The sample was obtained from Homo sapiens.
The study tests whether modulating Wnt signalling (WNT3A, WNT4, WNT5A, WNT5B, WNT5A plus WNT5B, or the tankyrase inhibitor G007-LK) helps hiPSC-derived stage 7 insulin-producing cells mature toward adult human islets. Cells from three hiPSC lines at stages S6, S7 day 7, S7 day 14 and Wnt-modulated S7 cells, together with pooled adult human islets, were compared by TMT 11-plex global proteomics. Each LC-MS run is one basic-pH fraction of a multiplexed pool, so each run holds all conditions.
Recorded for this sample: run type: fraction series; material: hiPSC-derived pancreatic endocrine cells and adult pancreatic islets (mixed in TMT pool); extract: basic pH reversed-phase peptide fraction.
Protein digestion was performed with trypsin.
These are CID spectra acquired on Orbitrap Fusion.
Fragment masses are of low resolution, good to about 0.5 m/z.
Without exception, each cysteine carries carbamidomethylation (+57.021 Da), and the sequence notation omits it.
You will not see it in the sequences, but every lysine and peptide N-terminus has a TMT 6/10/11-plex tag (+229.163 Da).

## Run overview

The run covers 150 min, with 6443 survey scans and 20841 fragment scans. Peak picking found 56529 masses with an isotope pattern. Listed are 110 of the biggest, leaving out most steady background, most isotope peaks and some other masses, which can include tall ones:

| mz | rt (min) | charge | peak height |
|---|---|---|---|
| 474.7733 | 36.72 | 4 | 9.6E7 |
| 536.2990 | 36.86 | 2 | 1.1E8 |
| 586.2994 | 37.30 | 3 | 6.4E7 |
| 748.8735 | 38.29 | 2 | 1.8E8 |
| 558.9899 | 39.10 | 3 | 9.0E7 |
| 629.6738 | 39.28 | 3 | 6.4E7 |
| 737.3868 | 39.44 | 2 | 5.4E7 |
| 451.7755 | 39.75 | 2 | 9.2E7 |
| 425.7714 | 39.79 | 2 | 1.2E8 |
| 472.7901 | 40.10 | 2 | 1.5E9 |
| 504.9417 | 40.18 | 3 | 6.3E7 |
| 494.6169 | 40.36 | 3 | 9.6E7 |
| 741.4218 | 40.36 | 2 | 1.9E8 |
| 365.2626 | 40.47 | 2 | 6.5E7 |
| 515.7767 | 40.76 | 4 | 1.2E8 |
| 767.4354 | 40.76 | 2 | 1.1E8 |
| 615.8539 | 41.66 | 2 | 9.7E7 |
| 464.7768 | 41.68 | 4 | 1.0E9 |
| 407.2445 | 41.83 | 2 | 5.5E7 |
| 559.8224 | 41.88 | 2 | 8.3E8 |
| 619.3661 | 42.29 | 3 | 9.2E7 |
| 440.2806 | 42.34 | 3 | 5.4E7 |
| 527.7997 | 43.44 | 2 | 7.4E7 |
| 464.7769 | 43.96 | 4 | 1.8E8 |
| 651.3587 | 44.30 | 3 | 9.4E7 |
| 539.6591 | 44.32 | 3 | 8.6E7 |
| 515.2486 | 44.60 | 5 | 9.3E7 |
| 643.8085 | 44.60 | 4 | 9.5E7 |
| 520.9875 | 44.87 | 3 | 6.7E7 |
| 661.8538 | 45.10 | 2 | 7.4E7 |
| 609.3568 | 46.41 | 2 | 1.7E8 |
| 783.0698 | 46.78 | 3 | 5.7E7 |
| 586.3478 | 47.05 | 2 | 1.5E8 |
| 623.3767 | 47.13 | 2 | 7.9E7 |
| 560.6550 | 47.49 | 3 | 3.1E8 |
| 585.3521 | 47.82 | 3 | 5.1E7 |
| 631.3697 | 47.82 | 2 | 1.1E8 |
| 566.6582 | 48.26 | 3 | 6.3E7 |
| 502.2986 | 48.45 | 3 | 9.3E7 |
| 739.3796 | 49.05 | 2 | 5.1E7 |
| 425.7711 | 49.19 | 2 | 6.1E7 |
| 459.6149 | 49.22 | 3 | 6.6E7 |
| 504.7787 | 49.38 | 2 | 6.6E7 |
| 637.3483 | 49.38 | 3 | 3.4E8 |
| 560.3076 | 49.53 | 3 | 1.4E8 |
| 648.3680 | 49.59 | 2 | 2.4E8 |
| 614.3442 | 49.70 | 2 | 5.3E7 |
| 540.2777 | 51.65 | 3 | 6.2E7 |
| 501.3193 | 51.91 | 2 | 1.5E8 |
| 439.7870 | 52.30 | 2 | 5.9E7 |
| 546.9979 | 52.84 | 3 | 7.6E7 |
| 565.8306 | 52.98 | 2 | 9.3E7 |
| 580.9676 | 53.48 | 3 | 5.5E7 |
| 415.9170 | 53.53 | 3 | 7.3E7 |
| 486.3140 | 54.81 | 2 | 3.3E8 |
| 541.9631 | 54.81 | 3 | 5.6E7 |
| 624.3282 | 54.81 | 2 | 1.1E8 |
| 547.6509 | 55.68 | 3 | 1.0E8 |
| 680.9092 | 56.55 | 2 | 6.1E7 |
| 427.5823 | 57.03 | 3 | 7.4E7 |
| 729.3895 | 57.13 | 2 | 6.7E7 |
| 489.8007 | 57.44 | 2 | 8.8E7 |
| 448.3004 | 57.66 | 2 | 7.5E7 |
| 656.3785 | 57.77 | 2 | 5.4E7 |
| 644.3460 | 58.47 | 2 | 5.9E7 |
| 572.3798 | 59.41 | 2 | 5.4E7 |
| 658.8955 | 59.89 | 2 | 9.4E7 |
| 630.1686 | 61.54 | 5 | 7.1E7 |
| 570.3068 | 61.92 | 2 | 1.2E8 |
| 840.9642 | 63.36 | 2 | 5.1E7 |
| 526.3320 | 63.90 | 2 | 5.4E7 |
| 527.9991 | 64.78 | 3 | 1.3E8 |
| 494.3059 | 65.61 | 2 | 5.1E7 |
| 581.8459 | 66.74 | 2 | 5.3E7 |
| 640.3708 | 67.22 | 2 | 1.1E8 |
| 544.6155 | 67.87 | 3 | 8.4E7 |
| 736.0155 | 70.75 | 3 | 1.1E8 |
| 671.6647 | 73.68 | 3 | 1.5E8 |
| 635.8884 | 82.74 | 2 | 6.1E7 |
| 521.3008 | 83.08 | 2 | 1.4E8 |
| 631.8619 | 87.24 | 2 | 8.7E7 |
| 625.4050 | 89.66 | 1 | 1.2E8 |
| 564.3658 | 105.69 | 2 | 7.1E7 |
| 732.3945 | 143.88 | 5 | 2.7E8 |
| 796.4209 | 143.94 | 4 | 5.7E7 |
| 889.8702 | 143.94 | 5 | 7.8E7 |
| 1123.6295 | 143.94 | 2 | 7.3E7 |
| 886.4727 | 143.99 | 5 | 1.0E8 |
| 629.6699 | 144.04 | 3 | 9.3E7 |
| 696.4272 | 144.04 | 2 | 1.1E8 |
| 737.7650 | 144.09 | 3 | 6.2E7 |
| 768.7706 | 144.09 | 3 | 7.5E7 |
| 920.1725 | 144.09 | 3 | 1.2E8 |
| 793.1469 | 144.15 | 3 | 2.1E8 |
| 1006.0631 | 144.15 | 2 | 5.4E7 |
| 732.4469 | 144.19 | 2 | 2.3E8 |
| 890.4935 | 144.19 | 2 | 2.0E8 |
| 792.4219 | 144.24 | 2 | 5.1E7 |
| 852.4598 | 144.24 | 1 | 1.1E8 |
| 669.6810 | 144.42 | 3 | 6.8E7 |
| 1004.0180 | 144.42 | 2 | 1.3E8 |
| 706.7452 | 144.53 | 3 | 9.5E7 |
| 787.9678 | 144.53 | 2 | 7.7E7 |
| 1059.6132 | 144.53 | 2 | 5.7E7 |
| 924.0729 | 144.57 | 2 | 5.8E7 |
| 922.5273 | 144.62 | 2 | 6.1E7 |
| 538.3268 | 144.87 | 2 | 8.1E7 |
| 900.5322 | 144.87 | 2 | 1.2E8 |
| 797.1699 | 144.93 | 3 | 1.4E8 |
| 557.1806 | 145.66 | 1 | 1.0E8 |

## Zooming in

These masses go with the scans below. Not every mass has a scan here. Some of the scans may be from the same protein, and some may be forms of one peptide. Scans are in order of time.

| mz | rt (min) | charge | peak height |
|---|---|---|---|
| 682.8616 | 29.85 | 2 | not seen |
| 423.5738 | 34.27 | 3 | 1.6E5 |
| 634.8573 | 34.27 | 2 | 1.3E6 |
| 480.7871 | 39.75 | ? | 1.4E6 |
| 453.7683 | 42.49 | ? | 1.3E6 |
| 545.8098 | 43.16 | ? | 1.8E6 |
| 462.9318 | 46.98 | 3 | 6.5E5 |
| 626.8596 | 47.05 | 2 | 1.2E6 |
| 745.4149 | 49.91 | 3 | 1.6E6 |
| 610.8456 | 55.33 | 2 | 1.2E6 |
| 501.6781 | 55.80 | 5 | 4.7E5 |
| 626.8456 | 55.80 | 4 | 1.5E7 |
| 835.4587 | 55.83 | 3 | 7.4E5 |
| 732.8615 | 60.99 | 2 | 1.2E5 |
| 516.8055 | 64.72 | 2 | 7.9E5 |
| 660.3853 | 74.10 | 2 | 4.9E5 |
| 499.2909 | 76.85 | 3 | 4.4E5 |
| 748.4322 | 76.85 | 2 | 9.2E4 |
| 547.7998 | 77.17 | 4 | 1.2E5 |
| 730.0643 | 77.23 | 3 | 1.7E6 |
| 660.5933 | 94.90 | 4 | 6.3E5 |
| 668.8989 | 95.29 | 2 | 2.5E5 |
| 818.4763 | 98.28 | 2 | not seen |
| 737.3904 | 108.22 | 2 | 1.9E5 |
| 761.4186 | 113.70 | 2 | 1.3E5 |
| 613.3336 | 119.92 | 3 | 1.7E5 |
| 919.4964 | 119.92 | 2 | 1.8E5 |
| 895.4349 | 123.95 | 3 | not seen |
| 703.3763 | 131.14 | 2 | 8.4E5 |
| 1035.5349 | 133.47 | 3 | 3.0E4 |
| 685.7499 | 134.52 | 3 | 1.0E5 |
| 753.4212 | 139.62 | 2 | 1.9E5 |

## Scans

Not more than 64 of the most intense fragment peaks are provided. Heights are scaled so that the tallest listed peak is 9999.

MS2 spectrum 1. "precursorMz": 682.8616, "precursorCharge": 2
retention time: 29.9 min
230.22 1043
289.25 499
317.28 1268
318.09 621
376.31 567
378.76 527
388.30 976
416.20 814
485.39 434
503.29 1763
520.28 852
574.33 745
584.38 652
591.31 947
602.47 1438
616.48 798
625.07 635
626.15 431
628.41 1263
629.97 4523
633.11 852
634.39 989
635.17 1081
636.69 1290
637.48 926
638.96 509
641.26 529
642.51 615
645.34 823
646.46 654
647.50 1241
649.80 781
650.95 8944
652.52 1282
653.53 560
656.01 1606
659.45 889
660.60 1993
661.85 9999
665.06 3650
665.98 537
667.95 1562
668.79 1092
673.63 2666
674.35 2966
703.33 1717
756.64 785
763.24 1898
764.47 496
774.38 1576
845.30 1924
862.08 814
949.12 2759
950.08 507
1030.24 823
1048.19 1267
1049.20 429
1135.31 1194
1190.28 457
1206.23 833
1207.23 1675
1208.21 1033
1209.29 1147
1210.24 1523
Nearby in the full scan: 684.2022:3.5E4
Peptide: SVSVTAAGQCR - almost certain
Source protein: Huntingtin-interacting protein 1 (HIP1, O00291)
What each peak is: 289.25 (a_1), 317.28 (b_1), 388.30 (a_2), 416.20 (b_2), 485.39 (b_3-18), 503.29 (b_3), 520.28 (y_4), 574.33 (a_4), 584.38 (b_4-18), 591.31 (y_5), 602.47 (b_4), 661.85 (y_6), 673.63 (precursor-18^2+), 703.33 (b_5), 763.24 (y_7), 774.38 (b_6), 845.30 (b_7 or y_8-17), 862.08 (y_8), 949.12 (y_9), 950.08 (y_9 isotope), 1048.19 (y_10), 1049.20 (y_10 isotope)

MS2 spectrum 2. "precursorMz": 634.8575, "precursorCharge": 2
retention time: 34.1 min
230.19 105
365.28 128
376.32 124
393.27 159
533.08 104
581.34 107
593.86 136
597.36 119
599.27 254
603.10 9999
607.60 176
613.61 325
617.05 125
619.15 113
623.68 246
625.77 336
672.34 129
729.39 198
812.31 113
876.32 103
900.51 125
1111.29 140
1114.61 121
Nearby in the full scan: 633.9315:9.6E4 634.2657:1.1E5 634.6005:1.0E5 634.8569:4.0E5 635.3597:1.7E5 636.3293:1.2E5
Peptide: YM(ox)GPAGAK - highly likely
Source protein: DNA mismatch repair protein Msh2 (MSH2, P43246)
What each peak is: 625.77 (precursor-18^2+)

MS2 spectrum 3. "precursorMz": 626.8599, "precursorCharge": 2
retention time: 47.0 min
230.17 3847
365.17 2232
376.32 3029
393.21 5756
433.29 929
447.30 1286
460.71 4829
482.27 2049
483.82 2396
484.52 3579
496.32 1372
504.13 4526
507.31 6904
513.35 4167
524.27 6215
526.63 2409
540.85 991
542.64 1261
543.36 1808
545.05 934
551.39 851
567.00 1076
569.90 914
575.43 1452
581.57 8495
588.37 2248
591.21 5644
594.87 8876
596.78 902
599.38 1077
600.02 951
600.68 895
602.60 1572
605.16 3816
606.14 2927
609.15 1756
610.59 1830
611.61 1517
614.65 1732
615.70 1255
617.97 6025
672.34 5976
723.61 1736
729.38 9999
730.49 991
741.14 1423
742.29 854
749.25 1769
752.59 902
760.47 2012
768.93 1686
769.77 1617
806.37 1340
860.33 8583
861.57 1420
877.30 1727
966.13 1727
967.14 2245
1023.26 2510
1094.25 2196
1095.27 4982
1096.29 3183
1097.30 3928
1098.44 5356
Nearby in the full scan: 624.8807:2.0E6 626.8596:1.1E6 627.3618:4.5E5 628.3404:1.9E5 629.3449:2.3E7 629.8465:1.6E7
Peptide: YMGPAGAK - almost certain
Source protein: DNA mismatch repair protein Msh2 (MSH2, P43246)
What each peak is: 365.17 (a_1 or y_6^2+), 376.32 (y_1), 393.21 (b_1), 447.30 (y_2), 496.32 (a_2), 504.13 (y_3), 524.27 (b_2), 575.43 (y_4), 617.97 (precursor-18^2+), 672.34 (y_5), 729.38 (y_6), 730.49 (y_6 isotope), 749.25 (b_5), 806.37 (b_6), 860.33 (y_7), 877.30 (b_7)

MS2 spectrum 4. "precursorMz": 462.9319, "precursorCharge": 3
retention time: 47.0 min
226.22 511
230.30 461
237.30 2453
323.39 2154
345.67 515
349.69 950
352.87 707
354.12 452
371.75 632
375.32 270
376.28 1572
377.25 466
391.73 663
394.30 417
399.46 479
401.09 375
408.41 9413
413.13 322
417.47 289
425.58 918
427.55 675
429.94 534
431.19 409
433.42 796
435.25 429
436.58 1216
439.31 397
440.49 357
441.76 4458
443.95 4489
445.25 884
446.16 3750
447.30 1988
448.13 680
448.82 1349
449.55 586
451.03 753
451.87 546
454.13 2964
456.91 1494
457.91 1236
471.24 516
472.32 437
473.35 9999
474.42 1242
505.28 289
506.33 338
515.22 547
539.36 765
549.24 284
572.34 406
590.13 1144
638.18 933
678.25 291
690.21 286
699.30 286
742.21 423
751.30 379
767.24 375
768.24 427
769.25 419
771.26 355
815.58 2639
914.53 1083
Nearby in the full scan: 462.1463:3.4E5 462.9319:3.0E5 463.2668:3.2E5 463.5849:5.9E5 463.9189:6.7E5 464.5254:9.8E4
Peptide: AECPQVPK - highly likely
Source protein: Receptor for retinol uptake STRA6 (STRA6, Q9BX79)
What each peak is: 237.30 (y_2^2+), 376.28 (y_1), 377.25 (y_1 isotope), 408.41 (b_5^2+), 448.82 (b_6-18^2+), 456.91 (precursor-18^3+), 473.35 (y_2), 474.42 (y_2 isotope), 590.13 (b_3), 815.58 (b_5), 914.53 (b_6)

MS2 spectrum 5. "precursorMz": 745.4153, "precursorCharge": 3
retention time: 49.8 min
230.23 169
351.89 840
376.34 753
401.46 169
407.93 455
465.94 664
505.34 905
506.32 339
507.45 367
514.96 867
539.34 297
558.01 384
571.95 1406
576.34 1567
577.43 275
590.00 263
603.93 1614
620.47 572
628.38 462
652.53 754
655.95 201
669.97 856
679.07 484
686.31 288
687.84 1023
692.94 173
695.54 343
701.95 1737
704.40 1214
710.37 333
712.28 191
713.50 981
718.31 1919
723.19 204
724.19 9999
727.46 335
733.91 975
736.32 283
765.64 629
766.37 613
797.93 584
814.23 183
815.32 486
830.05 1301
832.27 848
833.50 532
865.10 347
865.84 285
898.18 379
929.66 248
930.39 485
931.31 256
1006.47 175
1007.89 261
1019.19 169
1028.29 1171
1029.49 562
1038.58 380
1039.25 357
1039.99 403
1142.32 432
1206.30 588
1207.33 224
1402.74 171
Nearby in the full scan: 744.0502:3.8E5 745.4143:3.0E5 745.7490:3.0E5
Peptide: KDVEM(ox)EPVQQAEK - almost certain
Source protein: Rho-associated protein kinase 1 (ROCK1, Q13464)
What each peak is: 351.89 (b_2^2+), 376.34 (y_1), 465.94 (b_4^2+), 505.34 (y_2), 506.32 (y_2 isotope), 514.96 (y_7^2+), 539.34 (b_5^2+), 576.34 (y_3), 577.43 (y_3 isotope), 603.93 (b_6^2+), 652.53 (b_7^2+), 686.31 (y_4-18), 701.95 (b_8^2+), 704.40 (y_4), 830.05 (b_10^2+), 832.27 (y_5), 1028.29 (y_7), 1029.49 (y_7 isotope), 1402.74 (b_8)

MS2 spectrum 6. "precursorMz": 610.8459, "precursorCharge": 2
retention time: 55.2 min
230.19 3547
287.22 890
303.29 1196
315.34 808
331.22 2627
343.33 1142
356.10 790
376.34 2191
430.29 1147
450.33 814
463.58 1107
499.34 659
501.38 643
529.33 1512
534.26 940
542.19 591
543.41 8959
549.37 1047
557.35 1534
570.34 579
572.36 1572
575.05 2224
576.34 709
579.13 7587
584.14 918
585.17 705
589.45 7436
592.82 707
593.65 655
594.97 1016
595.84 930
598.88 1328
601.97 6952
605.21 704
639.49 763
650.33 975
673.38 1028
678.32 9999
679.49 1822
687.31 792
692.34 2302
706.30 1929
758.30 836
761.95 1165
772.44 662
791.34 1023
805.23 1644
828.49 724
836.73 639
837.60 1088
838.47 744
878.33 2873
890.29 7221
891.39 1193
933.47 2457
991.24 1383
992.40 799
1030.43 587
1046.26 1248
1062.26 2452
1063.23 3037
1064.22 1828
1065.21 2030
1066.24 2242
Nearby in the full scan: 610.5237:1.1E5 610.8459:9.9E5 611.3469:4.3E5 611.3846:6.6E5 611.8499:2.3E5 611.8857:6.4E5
Peptide: TPDYVQIR - highly likely
Source protein: Procollagen galactosyltransferase 2 (COLGALT2, Q8IYK4)
What each peak is: 303.29 (a_1), 331.22 (b_1), 543.41 (b_3), 601.97 (precursor-18^2+), 678.32 (y_5), 679.49 (y_5 isotope), 706.30 (b_4), 805.23 (b_5), 890.29 (y_7), 891.39 (y_7 isotope), 933.47 (b_6)

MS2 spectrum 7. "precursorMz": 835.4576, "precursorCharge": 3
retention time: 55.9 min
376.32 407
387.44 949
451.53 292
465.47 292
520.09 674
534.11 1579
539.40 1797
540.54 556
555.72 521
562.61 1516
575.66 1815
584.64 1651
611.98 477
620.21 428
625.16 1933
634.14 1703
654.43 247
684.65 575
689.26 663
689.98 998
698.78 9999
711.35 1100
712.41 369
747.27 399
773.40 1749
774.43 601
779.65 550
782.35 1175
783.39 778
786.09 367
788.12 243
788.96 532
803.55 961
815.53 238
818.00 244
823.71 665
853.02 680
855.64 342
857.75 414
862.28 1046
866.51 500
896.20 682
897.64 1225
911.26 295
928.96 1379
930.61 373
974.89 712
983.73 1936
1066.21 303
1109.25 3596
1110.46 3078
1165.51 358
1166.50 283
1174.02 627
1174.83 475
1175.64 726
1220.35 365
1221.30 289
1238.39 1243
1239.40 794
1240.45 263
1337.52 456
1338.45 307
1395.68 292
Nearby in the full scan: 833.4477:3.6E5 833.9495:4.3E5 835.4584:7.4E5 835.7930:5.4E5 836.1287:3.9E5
Peptide: KADGVHTVEPTEAGDYK - almost certain
Source protein: Transmembrane emp24 domain-containing protein 1 (TMED1, Q13445)
What each peak is: 376.32 (y_1), 387.44 (b_3^2+), 534.11 (b_6^2+), 539.40 (y_2), 540.54 (y_2 isotope), 584.64 (b_7^2+), 625.16 (b_8-18^2+ or b_8-17^2+), 634.14 (b_8^2+ or y_16-18^3+), 654.43 (y_3), 698.78 (b_9^2+), 711.35 (y_4), 712.41 (y_4 isotope), 773.40 (b_3), 774.43 (b_3 isotope), 782.35 (y_5), 862.28 (b_12^2+), 866.51 (y_14^2+), 897.64 (b_13^2+), 911.26 (y_6), 983.73 (b_15^2+), 1109.25 (y_8), 1238.39 (y_9), 1239.40 (y_9 isotope), 1337.52 (y_10), 1338.45 (y_10 isotope), 1395.68 (b_9)

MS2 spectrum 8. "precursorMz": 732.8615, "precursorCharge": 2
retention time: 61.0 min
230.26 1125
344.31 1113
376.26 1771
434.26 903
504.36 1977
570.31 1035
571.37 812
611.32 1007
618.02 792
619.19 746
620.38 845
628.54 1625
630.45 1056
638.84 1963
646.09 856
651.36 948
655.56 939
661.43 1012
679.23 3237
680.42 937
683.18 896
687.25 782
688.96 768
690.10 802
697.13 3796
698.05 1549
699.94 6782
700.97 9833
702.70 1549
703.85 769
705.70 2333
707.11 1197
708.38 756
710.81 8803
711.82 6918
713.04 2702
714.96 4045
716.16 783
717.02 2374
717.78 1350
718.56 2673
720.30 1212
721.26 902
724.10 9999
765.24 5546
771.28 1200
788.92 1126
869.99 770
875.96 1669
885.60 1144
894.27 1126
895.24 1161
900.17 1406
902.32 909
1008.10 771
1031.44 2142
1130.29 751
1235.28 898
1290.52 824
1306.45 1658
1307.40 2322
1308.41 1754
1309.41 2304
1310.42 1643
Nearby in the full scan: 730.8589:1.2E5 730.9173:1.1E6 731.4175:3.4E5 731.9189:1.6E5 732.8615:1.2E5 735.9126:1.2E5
Peptide: NLQDAMQ(deam)VCR - almost certain
Source protein: T-complex protein 1 subunit gamma (CCT3, P49368)
What each peak is: 344.31 (b_1), 434.26 (y_3), 683.18 (b_4-17), 724.10 (precursor-18^2+), 765.24 (y_6), 771.28 (b_5), 902.32 (b_6), 1008.10 (y_8), 1031.44 (b_7), 1130.29 (b_8), 1290.52 (b_9)

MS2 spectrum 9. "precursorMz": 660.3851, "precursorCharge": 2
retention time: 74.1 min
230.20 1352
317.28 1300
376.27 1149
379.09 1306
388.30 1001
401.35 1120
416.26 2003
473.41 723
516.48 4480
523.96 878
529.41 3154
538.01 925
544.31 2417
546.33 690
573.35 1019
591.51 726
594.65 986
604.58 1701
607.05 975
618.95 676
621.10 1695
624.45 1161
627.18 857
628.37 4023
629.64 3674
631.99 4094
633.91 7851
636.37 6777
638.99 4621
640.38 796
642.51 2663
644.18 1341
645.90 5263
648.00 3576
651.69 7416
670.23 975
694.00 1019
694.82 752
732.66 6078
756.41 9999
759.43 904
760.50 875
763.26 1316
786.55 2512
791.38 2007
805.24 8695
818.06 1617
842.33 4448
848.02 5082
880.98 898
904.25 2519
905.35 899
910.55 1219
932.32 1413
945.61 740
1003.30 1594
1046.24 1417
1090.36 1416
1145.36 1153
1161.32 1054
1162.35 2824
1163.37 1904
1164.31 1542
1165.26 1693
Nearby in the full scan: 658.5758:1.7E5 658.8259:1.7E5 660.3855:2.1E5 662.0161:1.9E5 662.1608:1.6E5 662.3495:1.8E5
Peptide: SVLQFQNVR - almost certain
Source protein: Potassium voltage-gated channel subfamily B member 1 (KCNB1, Q14721) (or a close relative)
What each peak is: 317.28 (b_1), 388.30 (y_3 or a_2), 416.26 (b_2), 516.48 (y_4), 529.41 (b_3), 640.38 (b_4-17), 651.69 (precursor-18^2+), 786.55 (b_5-18), 791.38 (y_6)

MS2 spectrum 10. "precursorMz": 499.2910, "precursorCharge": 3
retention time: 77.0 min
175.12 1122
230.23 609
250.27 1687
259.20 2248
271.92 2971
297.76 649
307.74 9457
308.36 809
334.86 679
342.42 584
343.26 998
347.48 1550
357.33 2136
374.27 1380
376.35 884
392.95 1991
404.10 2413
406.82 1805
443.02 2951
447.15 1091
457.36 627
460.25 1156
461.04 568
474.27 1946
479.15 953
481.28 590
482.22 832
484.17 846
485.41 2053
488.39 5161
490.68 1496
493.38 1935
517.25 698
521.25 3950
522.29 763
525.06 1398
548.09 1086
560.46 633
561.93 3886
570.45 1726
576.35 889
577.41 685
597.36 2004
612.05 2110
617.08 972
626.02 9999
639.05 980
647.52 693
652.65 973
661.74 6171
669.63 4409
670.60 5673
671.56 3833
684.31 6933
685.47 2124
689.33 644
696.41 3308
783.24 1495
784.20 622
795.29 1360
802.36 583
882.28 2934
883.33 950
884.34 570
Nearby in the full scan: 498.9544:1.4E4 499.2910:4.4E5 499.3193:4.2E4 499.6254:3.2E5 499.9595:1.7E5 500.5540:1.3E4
Peptide: IRDVVYFQAR - almost certain
Source protein: Anaphase-promoting complex subunit 5 (ANAPC5, Q9UJX4)
What each peak is: 175.12 (y_1), 250.27 (b_2^2+), 307.74 (b_3^2+), 343.26 (b_1), 374.27 (y_3), 406.82 (b_5^2+), 481.28 (b_2-18), 482.22 (b_2-17), 488.39 (b_6^2+), 493.38 (precursor-18^3+), 521.25 (y_4), 522.29 (y_4 isotope), 561.93 (b_7^2+), 597.36 (b_3-17), 626.02 (b_8^2+), 661.74 (b_9^2+), 684.31 (y_5), 685.47 (y_5 isotope), 696.41 (b_4-17), 783.24 (y_6), 784.20 (y_6 isotope), 882.28 (y_7), 883.33 (y_7 isotope)

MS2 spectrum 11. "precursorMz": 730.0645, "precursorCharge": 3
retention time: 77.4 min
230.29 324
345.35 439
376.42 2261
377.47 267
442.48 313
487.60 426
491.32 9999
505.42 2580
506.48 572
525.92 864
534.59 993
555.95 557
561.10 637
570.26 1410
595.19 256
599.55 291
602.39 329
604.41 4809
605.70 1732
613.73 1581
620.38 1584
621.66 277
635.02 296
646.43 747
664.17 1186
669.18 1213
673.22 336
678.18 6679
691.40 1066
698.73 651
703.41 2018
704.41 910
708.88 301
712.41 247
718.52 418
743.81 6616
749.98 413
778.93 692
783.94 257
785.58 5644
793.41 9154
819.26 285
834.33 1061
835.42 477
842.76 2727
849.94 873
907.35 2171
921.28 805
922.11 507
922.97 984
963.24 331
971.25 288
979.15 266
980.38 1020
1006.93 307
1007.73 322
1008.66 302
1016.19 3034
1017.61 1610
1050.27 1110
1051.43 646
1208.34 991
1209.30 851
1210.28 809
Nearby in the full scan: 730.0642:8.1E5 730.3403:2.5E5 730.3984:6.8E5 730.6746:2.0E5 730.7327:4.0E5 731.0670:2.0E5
Peptide: DKYDSASEMVVEK - almost certain
Source protein: Proto-oncogene Wnt-3 (WNT3, P56703) (or a close relative)
What each peak is: 376.42 (y_1), 377.47 (y_1 isotope), 505.42 (y_2), 506.48 (y_2 isotope), 525.92 (y_7^2+), 534.59 (b_5^2+), 570.26 (b_6^2+), 604.41 (y_3), 613.73 (b_7^2+), 669.18 (b_8-18^2+ or b_8-17^2+), 678.18 (b_8^2+), 703.41 (y_4), 704.41 (y_4 isotope), 743.81 (y_11^2+ or b_9^2+), 783.94 (b_10-18^2+), 834.33 (y_5), 835.42 (y_5 isotope), 842.76 (b_11^2+), 907.35 (b_12^2+), 922.97 (y_12^2+), 980.38 (b_4), 1050.27 (y_7 or b_5-17)

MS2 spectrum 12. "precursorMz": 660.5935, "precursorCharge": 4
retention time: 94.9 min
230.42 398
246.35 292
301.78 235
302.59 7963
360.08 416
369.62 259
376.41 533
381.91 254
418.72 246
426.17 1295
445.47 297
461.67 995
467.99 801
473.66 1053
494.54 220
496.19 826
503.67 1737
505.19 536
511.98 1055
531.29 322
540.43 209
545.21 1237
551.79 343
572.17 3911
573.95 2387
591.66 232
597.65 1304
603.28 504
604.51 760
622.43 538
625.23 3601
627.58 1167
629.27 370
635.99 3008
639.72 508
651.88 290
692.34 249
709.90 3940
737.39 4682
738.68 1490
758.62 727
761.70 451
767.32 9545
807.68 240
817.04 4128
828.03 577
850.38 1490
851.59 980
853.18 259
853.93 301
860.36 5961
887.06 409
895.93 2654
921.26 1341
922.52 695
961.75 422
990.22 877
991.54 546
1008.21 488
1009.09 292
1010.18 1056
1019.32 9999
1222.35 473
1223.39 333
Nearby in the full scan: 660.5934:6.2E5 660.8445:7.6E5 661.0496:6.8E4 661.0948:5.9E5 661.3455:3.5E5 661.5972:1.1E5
Peptide: TYGADLASVDFQHASEDARK - almost certain
Source protein: Leukocyte elastase inhibitor (SERPINB1, P30740)
What each peak is: 376.41 (y_1), 467.99 (y_6^2+), 503.67 (y_7^2+), 511.98 (y_11^3+), 572.17 (y_8^2+), 573.95 (y_13^3+), 597.65 (y_14^3+), 603.28 (y_3), 622.43 (b_4), 635.99 (y_9^2+), 737.39 (b_5), 767.32 (y_11^2+), 850.38 (b_6), 860.36 (y_13^2+), 895.93 (y_14^2+), 921.26 (b_7), 1019.32 (b_17^2+)

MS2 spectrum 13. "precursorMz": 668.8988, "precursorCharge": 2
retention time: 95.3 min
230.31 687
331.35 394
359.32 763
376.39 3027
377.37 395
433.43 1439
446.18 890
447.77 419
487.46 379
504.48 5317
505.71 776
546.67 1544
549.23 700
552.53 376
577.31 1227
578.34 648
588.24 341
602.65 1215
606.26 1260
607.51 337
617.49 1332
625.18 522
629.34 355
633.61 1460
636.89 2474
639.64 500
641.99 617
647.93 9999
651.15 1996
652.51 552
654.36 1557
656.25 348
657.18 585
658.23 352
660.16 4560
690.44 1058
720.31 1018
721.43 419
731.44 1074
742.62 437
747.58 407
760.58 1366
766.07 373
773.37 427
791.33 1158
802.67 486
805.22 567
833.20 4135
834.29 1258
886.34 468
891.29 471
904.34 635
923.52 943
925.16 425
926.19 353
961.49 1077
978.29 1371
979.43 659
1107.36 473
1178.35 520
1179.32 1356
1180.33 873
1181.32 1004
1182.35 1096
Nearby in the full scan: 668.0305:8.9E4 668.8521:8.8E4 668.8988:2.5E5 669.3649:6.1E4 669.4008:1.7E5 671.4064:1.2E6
Peptide: ESMLTLGK - almost certain
Source protein: Tyrosyl-DNA phosphodiesterase 1 (TDP1, Q9NUW8)
What each peak is: 331.35 (a_1), 376.39 (y_1), 377.37 (y_1 isotope), 433.43 (y_2), 446.18 (b_2), 546.67 (y_3), 549.23 (a_3), 577.31 (b_3), 629.34 (y_4-18), 647.93 (y_4), 660.16 (precursor-18^2+), 690.44 (b_4), 742.62 (y_5-18), 760.58 (y_5), 773.37 (b_5-18), 791.33 (b_5), 961.49 (b_7)

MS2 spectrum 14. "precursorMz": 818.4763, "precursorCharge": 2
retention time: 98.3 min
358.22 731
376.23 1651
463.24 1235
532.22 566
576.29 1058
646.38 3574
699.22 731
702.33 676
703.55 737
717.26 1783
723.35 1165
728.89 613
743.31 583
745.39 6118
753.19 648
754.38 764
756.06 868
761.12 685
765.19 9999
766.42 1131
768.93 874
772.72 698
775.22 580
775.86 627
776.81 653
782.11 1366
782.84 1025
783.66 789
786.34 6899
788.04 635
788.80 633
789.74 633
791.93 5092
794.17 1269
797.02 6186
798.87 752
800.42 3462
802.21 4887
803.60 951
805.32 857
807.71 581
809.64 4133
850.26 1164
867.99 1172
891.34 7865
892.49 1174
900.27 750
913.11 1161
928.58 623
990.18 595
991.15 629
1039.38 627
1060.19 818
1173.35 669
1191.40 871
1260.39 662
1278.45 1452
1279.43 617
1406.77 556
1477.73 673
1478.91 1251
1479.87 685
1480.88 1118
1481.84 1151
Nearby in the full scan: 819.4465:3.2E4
Peptide: QSSNVPAFLSK - almost certain
Source protein: Heat shock factor protein 2 (HSF2, Q03933)
What each peak is: 376.23 (y_1), 463.24 (y_2), 532.22 (b_3), 576.29 (y_3), 646.38 (b_4), 717.26 (a_5), 723.35 (y_4), 745.39 (b_5), 794.17 (y_5), 809.64 (precursor-18^2+), 891.34 (y_6), 892.49 (y_6 isotope), 1191.40 (y_9), 1278.45 (y_10), 1279.43 (y_10 isotope)

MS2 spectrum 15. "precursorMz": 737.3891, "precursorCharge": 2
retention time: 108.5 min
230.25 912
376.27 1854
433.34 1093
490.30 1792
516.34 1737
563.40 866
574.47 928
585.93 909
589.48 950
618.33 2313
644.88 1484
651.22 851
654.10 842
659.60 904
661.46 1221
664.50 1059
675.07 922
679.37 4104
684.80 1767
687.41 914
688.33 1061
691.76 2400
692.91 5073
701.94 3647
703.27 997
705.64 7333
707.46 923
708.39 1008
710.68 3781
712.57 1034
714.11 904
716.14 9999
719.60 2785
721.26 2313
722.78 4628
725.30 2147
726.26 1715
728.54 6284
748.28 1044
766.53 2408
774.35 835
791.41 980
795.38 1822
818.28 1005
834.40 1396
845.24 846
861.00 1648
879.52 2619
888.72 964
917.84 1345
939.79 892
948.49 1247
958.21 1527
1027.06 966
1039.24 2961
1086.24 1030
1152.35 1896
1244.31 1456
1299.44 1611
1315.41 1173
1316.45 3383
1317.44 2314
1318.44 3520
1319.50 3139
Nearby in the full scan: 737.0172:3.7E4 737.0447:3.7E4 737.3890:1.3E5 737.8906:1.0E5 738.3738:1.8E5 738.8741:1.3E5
Peptide: GTQYSLCIFR - almost certain
Source protein: Histone-lysine N-methyltransferase SUV39H2 (SUV39H2, Q9H5I1)
What each peak is: 516.34 (b_3), 651.22 (a_4), 661.46 (b_4-18), 679.37 (b_4), 708.39 (y_5), 728.54 (precursor-18^2+), 748.28 (b_5-18), 766.53 (b_5), 795.38 (y_6), 879.52 (b_6)

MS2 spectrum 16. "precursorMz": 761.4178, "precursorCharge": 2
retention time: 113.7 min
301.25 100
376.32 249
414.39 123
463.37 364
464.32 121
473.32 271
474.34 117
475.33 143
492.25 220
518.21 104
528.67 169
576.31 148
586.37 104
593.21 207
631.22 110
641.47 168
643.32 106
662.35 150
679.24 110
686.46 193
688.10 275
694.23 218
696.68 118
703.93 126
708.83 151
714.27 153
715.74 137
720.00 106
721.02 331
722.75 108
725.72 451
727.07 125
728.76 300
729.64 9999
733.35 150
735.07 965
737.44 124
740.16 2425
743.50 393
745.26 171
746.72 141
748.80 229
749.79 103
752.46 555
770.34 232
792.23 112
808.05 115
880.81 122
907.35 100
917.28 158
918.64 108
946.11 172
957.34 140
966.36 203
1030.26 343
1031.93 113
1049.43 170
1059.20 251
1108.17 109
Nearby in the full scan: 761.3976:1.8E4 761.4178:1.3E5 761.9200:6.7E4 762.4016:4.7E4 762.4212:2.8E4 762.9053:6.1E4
Peptide: ALNIEM(ox)LPGYR - highly likely
Source protein: Procollagen galactosyltransferase 2 (COLGALT2, Q8IYK4)
What each peak is: 492.25 (y_4), 770.34 (b_5)

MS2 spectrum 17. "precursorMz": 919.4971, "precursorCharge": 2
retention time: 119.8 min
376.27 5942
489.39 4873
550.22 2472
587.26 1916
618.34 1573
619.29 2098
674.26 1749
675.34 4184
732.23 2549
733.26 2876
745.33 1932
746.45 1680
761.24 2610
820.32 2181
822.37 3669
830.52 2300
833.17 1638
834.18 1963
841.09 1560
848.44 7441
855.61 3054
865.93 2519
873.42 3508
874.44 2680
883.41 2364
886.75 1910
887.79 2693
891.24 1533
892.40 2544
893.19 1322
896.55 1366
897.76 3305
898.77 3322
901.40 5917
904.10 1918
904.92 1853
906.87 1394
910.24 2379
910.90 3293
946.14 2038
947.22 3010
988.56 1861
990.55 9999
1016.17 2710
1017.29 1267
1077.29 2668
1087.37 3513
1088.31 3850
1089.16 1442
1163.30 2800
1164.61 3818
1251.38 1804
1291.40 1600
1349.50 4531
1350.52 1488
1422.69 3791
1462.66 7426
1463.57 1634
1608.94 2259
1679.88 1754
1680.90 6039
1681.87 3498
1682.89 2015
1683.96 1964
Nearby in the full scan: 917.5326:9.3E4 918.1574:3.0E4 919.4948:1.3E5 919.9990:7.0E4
Peptide: WGNSSSPAFGELK - almost certain
Source protein: Methylenetetrahydrofolate reductase (NADPH) (MTHFR, P42898)
What each peak is: 376.27 (y_1), 489.39 (y_2), 587.26 (b_3), 618.34 (y_3), 674.26 (b_4), 675.34 (y_4), 733.26 (a_5), 761.24 (b_5), 820.32 (a_6), 822.37 (y_5), 848.44 (b_6), 910.90 (precursor-18^2+), 990.55 (y_7), 1163.30 (b_9), 1164.61 (y_9), 1251.38 (y_10), 1349.50 (b_11), 1350.52 (b_11 isotope), 1422.69 (y_12), 1462.66 (b_12), 1463.57 (b_12 isotope)

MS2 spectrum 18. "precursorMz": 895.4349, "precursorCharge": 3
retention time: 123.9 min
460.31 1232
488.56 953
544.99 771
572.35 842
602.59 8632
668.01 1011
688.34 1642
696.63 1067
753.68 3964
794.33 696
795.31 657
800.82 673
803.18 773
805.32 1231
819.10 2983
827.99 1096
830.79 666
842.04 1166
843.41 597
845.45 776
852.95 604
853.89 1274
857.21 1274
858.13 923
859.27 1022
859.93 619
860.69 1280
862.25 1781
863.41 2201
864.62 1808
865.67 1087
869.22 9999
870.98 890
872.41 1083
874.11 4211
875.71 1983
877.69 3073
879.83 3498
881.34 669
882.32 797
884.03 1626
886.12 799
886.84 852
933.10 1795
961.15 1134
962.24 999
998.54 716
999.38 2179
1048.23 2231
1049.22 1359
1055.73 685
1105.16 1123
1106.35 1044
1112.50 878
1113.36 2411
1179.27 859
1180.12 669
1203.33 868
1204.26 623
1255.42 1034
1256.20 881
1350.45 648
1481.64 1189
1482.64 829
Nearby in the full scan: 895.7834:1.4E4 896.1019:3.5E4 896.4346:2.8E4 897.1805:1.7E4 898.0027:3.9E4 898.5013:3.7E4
Peptide: RSQSSSLLDMGNMSASDLDVADR - almost certain
Source protein: Exocyst complex component 1 (EXOC1, Q9NV70)
What each peak is: 460.31 (y_4), 488.56 (b_7^2+), 544.99 (b_8^2+), 602.59 (b_9^2+), 668.01 (b_10^2+), 688.34 (y_6 or b_4), 696.63 (b_11^2+), 753.68 (b_12^2+), 803.18 (y_7), 819.10 (b_13^2+), 845.45 (b_6-17), 862.25 (b_6 or b_14^2+), 872.41 (y_8-18), 999.38 (y_19^2+ or b_17^2+), 1048.23 (y_10), 1049.22 (y_10 isotope), 1055.73 (b_18^2+), 1113.36 (b_19^2+), 1255.42 (b_22^2+), 1350.45 (y_13), 1481.64 (y_14), 1482.64 (y_14 isotope)

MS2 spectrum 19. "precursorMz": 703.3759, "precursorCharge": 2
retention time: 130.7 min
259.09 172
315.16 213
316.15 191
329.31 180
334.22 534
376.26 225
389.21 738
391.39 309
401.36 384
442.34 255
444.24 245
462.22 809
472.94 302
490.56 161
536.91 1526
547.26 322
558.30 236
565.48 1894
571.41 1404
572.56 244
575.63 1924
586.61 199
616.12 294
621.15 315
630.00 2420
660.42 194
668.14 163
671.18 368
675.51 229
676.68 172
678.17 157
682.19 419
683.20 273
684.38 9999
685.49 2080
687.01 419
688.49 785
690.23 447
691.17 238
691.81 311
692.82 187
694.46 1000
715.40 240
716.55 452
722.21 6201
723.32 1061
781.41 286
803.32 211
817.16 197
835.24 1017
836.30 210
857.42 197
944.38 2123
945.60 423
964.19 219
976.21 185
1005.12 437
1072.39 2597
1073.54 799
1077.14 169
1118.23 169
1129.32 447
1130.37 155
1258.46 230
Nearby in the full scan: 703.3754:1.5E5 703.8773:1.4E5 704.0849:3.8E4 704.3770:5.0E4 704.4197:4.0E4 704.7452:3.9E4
Peptide: VLELPYQGEE - almost certain
Source protein: Leukocyte elastase inhibitor (SERPINB1, P30740)
What each peak is: 334.22 (y_3), 442.34 (b_2), 444.24 (y_4-18), 462.22 (y_4), 571.41 (b_3), 572.56 (b_3 isotope), 684.38 (b_4), 685.49 (b_4 isotope), 694.46 (precursor-18^2+), 722.21 (y_6), 723.32 (y_6 isotope), 781.41 (b_5), 835.24 (y_7), 836.30 (y_7 isotope), 944.38 (b_6), 1072.39 (b_7), 1073.54 (b_7 isotope), 1258.46 (b_9)

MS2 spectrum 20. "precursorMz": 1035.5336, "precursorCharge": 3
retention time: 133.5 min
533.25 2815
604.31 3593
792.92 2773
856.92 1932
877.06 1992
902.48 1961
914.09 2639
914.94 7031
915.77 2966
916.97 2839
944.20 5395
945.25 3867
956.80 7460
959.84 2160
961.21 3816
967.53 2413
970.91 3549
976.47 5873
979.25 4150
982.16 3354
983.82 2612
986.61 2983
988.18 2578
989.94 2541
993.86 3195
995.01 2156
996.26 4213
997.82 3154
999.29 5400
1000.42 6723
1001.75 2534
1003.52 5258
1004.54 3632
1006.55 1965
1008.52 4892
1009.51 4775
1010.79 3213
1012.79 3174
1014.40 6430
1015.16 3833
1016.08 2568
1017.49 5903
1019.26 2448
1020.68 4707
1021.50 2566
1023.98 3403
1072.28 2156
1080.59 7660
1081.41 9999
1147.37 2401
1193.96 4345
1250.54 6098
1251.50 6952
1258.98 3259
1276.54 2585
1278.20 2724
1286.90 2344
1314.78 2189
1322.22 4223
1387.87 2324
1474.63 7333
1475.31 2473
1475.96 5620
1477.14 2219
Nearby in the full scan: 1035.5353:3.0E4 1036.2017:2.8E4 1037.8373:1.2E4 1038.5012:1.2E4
Peptide: TMAAPQDSLRPGEEDEGMQLLQTK picked at isotope +1 - about even; TMAAPQ(deam)DSLRPGEEDEGMQLLQTK - about even
Deamidation and a 13C precursor both add about 1 Da.
Source protein: Receptor for retinol uptake STRA6 (STRA6, Q9BX79)
What each peak is for the first candidate: 533.25 (b_3), 604.31 (b_4), 856.92 (b_14^2+), 902.48 (y_14^2+), 914.94 (b_15^2+), 959.84 (y_6), 979.25 (b_16^2+), 1080.59 (y_17^2+), 1193.96 (b_20^2+), 1250.54 (y_20^2+ or b_21^2+), 1276.54 (y_9)

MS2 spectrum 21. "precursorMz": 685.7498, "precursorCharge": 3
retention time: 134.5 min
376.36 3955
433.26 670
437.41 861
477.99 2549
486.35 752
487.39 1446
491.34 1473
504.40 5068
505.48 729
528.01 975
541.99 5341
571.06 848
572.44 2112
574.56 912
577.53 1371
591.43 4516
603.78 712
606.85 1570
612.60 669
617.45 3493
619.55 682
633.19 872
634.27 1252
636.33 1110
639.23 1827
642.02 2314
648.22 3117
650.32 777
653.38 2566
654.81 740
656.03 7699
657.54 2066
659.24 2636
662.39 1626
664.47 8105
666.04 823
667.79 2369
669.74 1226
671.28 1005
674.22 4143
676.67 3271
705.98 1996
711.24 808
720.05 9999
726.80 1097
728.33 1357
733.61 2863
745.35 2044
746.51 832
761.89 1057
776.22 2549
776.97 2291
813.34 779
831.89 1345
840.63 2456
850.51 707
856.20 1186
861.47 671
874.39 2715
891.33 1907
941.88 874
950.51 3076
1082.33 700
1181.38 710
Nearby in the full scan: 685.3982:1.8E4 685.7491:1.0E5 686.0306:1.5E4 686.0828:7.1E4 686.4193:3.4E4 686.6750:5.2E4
Peptide: VRQLVEQVEQIQK - almost certain
Source protein: Transmembrane emp24 domain-containing protein 9 (TMED9, Q9BVK6)
What each peak is: 376.36 (y_1), 477.99 (b_6^2+), 486.35 (y_2-18), 487.39 (y_6^2+ or y_2-17), 504.40 (y_2), 505.48 (y_2 isotope), 541.99 (b_7^2+), 591.43 (b_8^2+), 617.45 (y_3), 656.03 (b_9^2+), 720.05 (b_10^2+), 745.35 (y_4), 746.51 (y_4 isotope), 840.63 (b_12^2+), 874.39 (y_5)

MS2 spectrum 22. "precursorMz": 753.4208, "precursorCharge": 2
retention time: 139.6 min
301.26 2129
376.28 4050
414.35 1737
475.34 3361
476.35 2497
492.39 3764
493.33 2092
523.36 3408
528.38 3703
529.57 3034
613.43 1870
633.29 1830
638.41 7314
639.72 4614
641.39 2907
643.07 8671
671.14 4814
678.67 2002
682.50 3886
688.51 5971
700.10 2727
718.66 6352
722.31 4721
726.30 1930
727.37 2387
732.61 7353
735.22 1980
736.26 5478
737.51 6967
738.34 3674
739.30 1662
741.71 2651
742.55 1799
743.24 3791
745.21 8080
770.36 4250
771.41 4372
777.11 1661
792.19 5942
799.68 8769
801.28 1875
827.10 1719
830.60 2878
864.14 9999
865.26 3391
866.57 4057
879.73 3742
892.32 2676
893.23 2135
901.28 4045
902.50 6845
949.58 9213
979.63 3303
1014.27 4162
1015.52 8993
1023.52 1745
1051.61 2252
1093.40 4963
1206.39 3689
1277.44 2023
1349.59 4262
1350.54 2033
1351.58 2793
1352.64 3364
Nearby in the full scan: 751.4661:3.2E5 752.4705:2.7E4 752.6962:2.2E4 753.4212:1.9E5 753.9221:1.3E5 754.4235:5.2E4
Peptide: ALNIEMLPGYR - almost certain
Source protein: Procollagen galactosyltransferase 2 (COLGALT2, Q8IYK4)
What each peak is: 301.26 (b_1), 414.35 (b_2), 528.38 (b_3), 613.43 (a_4), 641.39 (b_4), 736.26 (y_6), 770.36 (b_5), 865.26 (y_7), 901.28 (b_6), 1014.27 (b_7)

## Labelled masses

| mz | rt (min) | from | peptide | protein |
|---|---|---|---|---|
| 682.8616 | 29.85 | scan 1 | SVSVTAAGQCR | HIP1 |
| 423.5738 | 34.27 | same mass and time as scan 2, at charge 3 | YM(ox)GPAGAK | MSH2 |
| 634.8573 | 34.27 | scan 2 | YM(ox)GPAGAK | MSH2 |
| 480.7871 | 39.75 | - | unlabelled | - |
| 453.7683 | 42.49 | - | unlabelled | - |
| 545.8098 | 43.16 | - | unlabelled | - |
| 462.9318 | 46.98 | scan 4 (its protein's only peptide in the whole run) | AECPQVPK | STRA6 (rests on one peptide) |
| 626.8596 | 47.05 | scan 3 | YMGPAGAK | MSH2 |
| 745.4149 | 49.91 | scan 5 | KDVEM(ox)EPVQQAEK | ROCK1 |
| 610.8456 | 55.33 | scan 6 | TPDYVQIR | COLGALT2 |
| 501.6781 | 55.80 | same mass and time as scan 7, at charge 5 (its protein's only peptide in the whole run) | KADGVHTVEPTEAGDYK | TMED1 (rests on one peptide) |
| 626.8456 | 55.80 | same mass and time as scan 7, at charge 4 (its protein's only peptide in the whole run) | KADGVHTVEPTEAGDYK | TMED1 (rests on one peptide) |
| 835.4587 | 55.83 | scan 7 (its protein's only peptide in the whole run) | KADGVHTVEPTEAGDYK | TMED1 (rests on one peptide) |
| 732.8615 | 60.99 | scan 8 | NLQDAMQ(deam)VCR | CCT3 |
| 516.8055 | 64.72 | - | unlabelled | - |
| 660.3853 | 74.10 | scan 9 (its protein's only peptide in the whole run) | SVLQFQNVR | KCNB1 (or a close relative) (rests on one peptide) |
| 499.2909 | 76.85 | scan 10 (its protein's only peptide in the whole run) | IRDVVYFQAR | ANAPC5 (rests on one peptide) |
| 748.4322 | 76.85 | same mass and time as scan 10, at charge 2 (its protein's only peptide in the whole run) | IRDVVYFQAR | ANAPC5 (rests on one peptide) |
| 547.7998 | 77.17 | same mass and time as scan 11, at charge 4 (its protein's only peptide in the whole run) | DKYDSASEMVVEK | WNT3 (or a close relative) (rests on one peptide) |
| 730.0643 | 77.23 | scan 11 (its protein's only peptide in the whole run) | DKYDSASEMVVEK | WNT3 (or a close relative) (rests on one peptide) |
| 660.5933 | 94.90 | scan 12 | TYGADLASVDFQHASEDARK | SERPINB1 |
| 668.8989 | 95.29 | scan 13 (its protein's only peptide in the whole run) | ESMLTLGK | TDP1 (rests on one peptide) |
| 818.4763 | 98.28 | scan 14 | QSSNVPAFLSK | HSF2 |
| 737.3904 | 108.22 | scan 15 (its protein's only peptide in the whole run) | GTQYSLCIFR | SUV39H2 (rests on one peptide) |
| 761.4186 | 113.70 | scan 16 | ALNIEM(ox)LPGYR | COLGALT2 |
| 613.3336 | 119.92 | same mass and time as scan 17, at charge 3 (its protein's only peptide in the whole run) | WGNSSSPAFGELK | MTHFR (rests on one peptide) |
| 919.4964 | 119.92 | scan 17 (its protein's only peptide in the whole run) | WGNSSSPAFGELK | MTHFR (rests on one peptide) |
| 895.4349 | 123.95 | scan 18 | RSQSSSLLDMGNMSASDLDVADR | EXOC1 |
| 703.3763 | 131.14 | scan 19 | VLELPYQGEE | SERPINB1 |
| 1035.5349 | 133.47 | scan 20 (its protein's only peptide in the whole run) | TMAAPQDSLRPGEEDEGMQLLQTK picked at isotope +1 (uncertain) | STRA6 (rests on one peptide) |
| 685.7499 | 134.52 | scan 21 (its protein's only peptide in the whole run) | VRQLVEQVEQIQK | TMED9 (rests on one peptide) |
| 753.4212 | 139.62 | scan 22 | ALNIEMLPGYR | COLGALT2 |

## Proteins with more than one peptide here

- Scans 4 and 20: 2 peptides of Receptor for retinol uptake STRA6 (STRA6, Q9BX79). These scans cover residues 192-199 and 598-621 of its 667 residues.
- Scans 6, 16 and 22: 2 peptides of Procollagen galactosyltransferase 2 (COLGALT2, Q8IYK4). These scans cover residues 215-222 and 388-398 of its 626 residues.
- Scans 12 and 19: 2 peptides of Leukocyte elastase inhibitor (SERPINB1, P30740). These scans cover residues 111-130 and 216-225 of its 379 residues.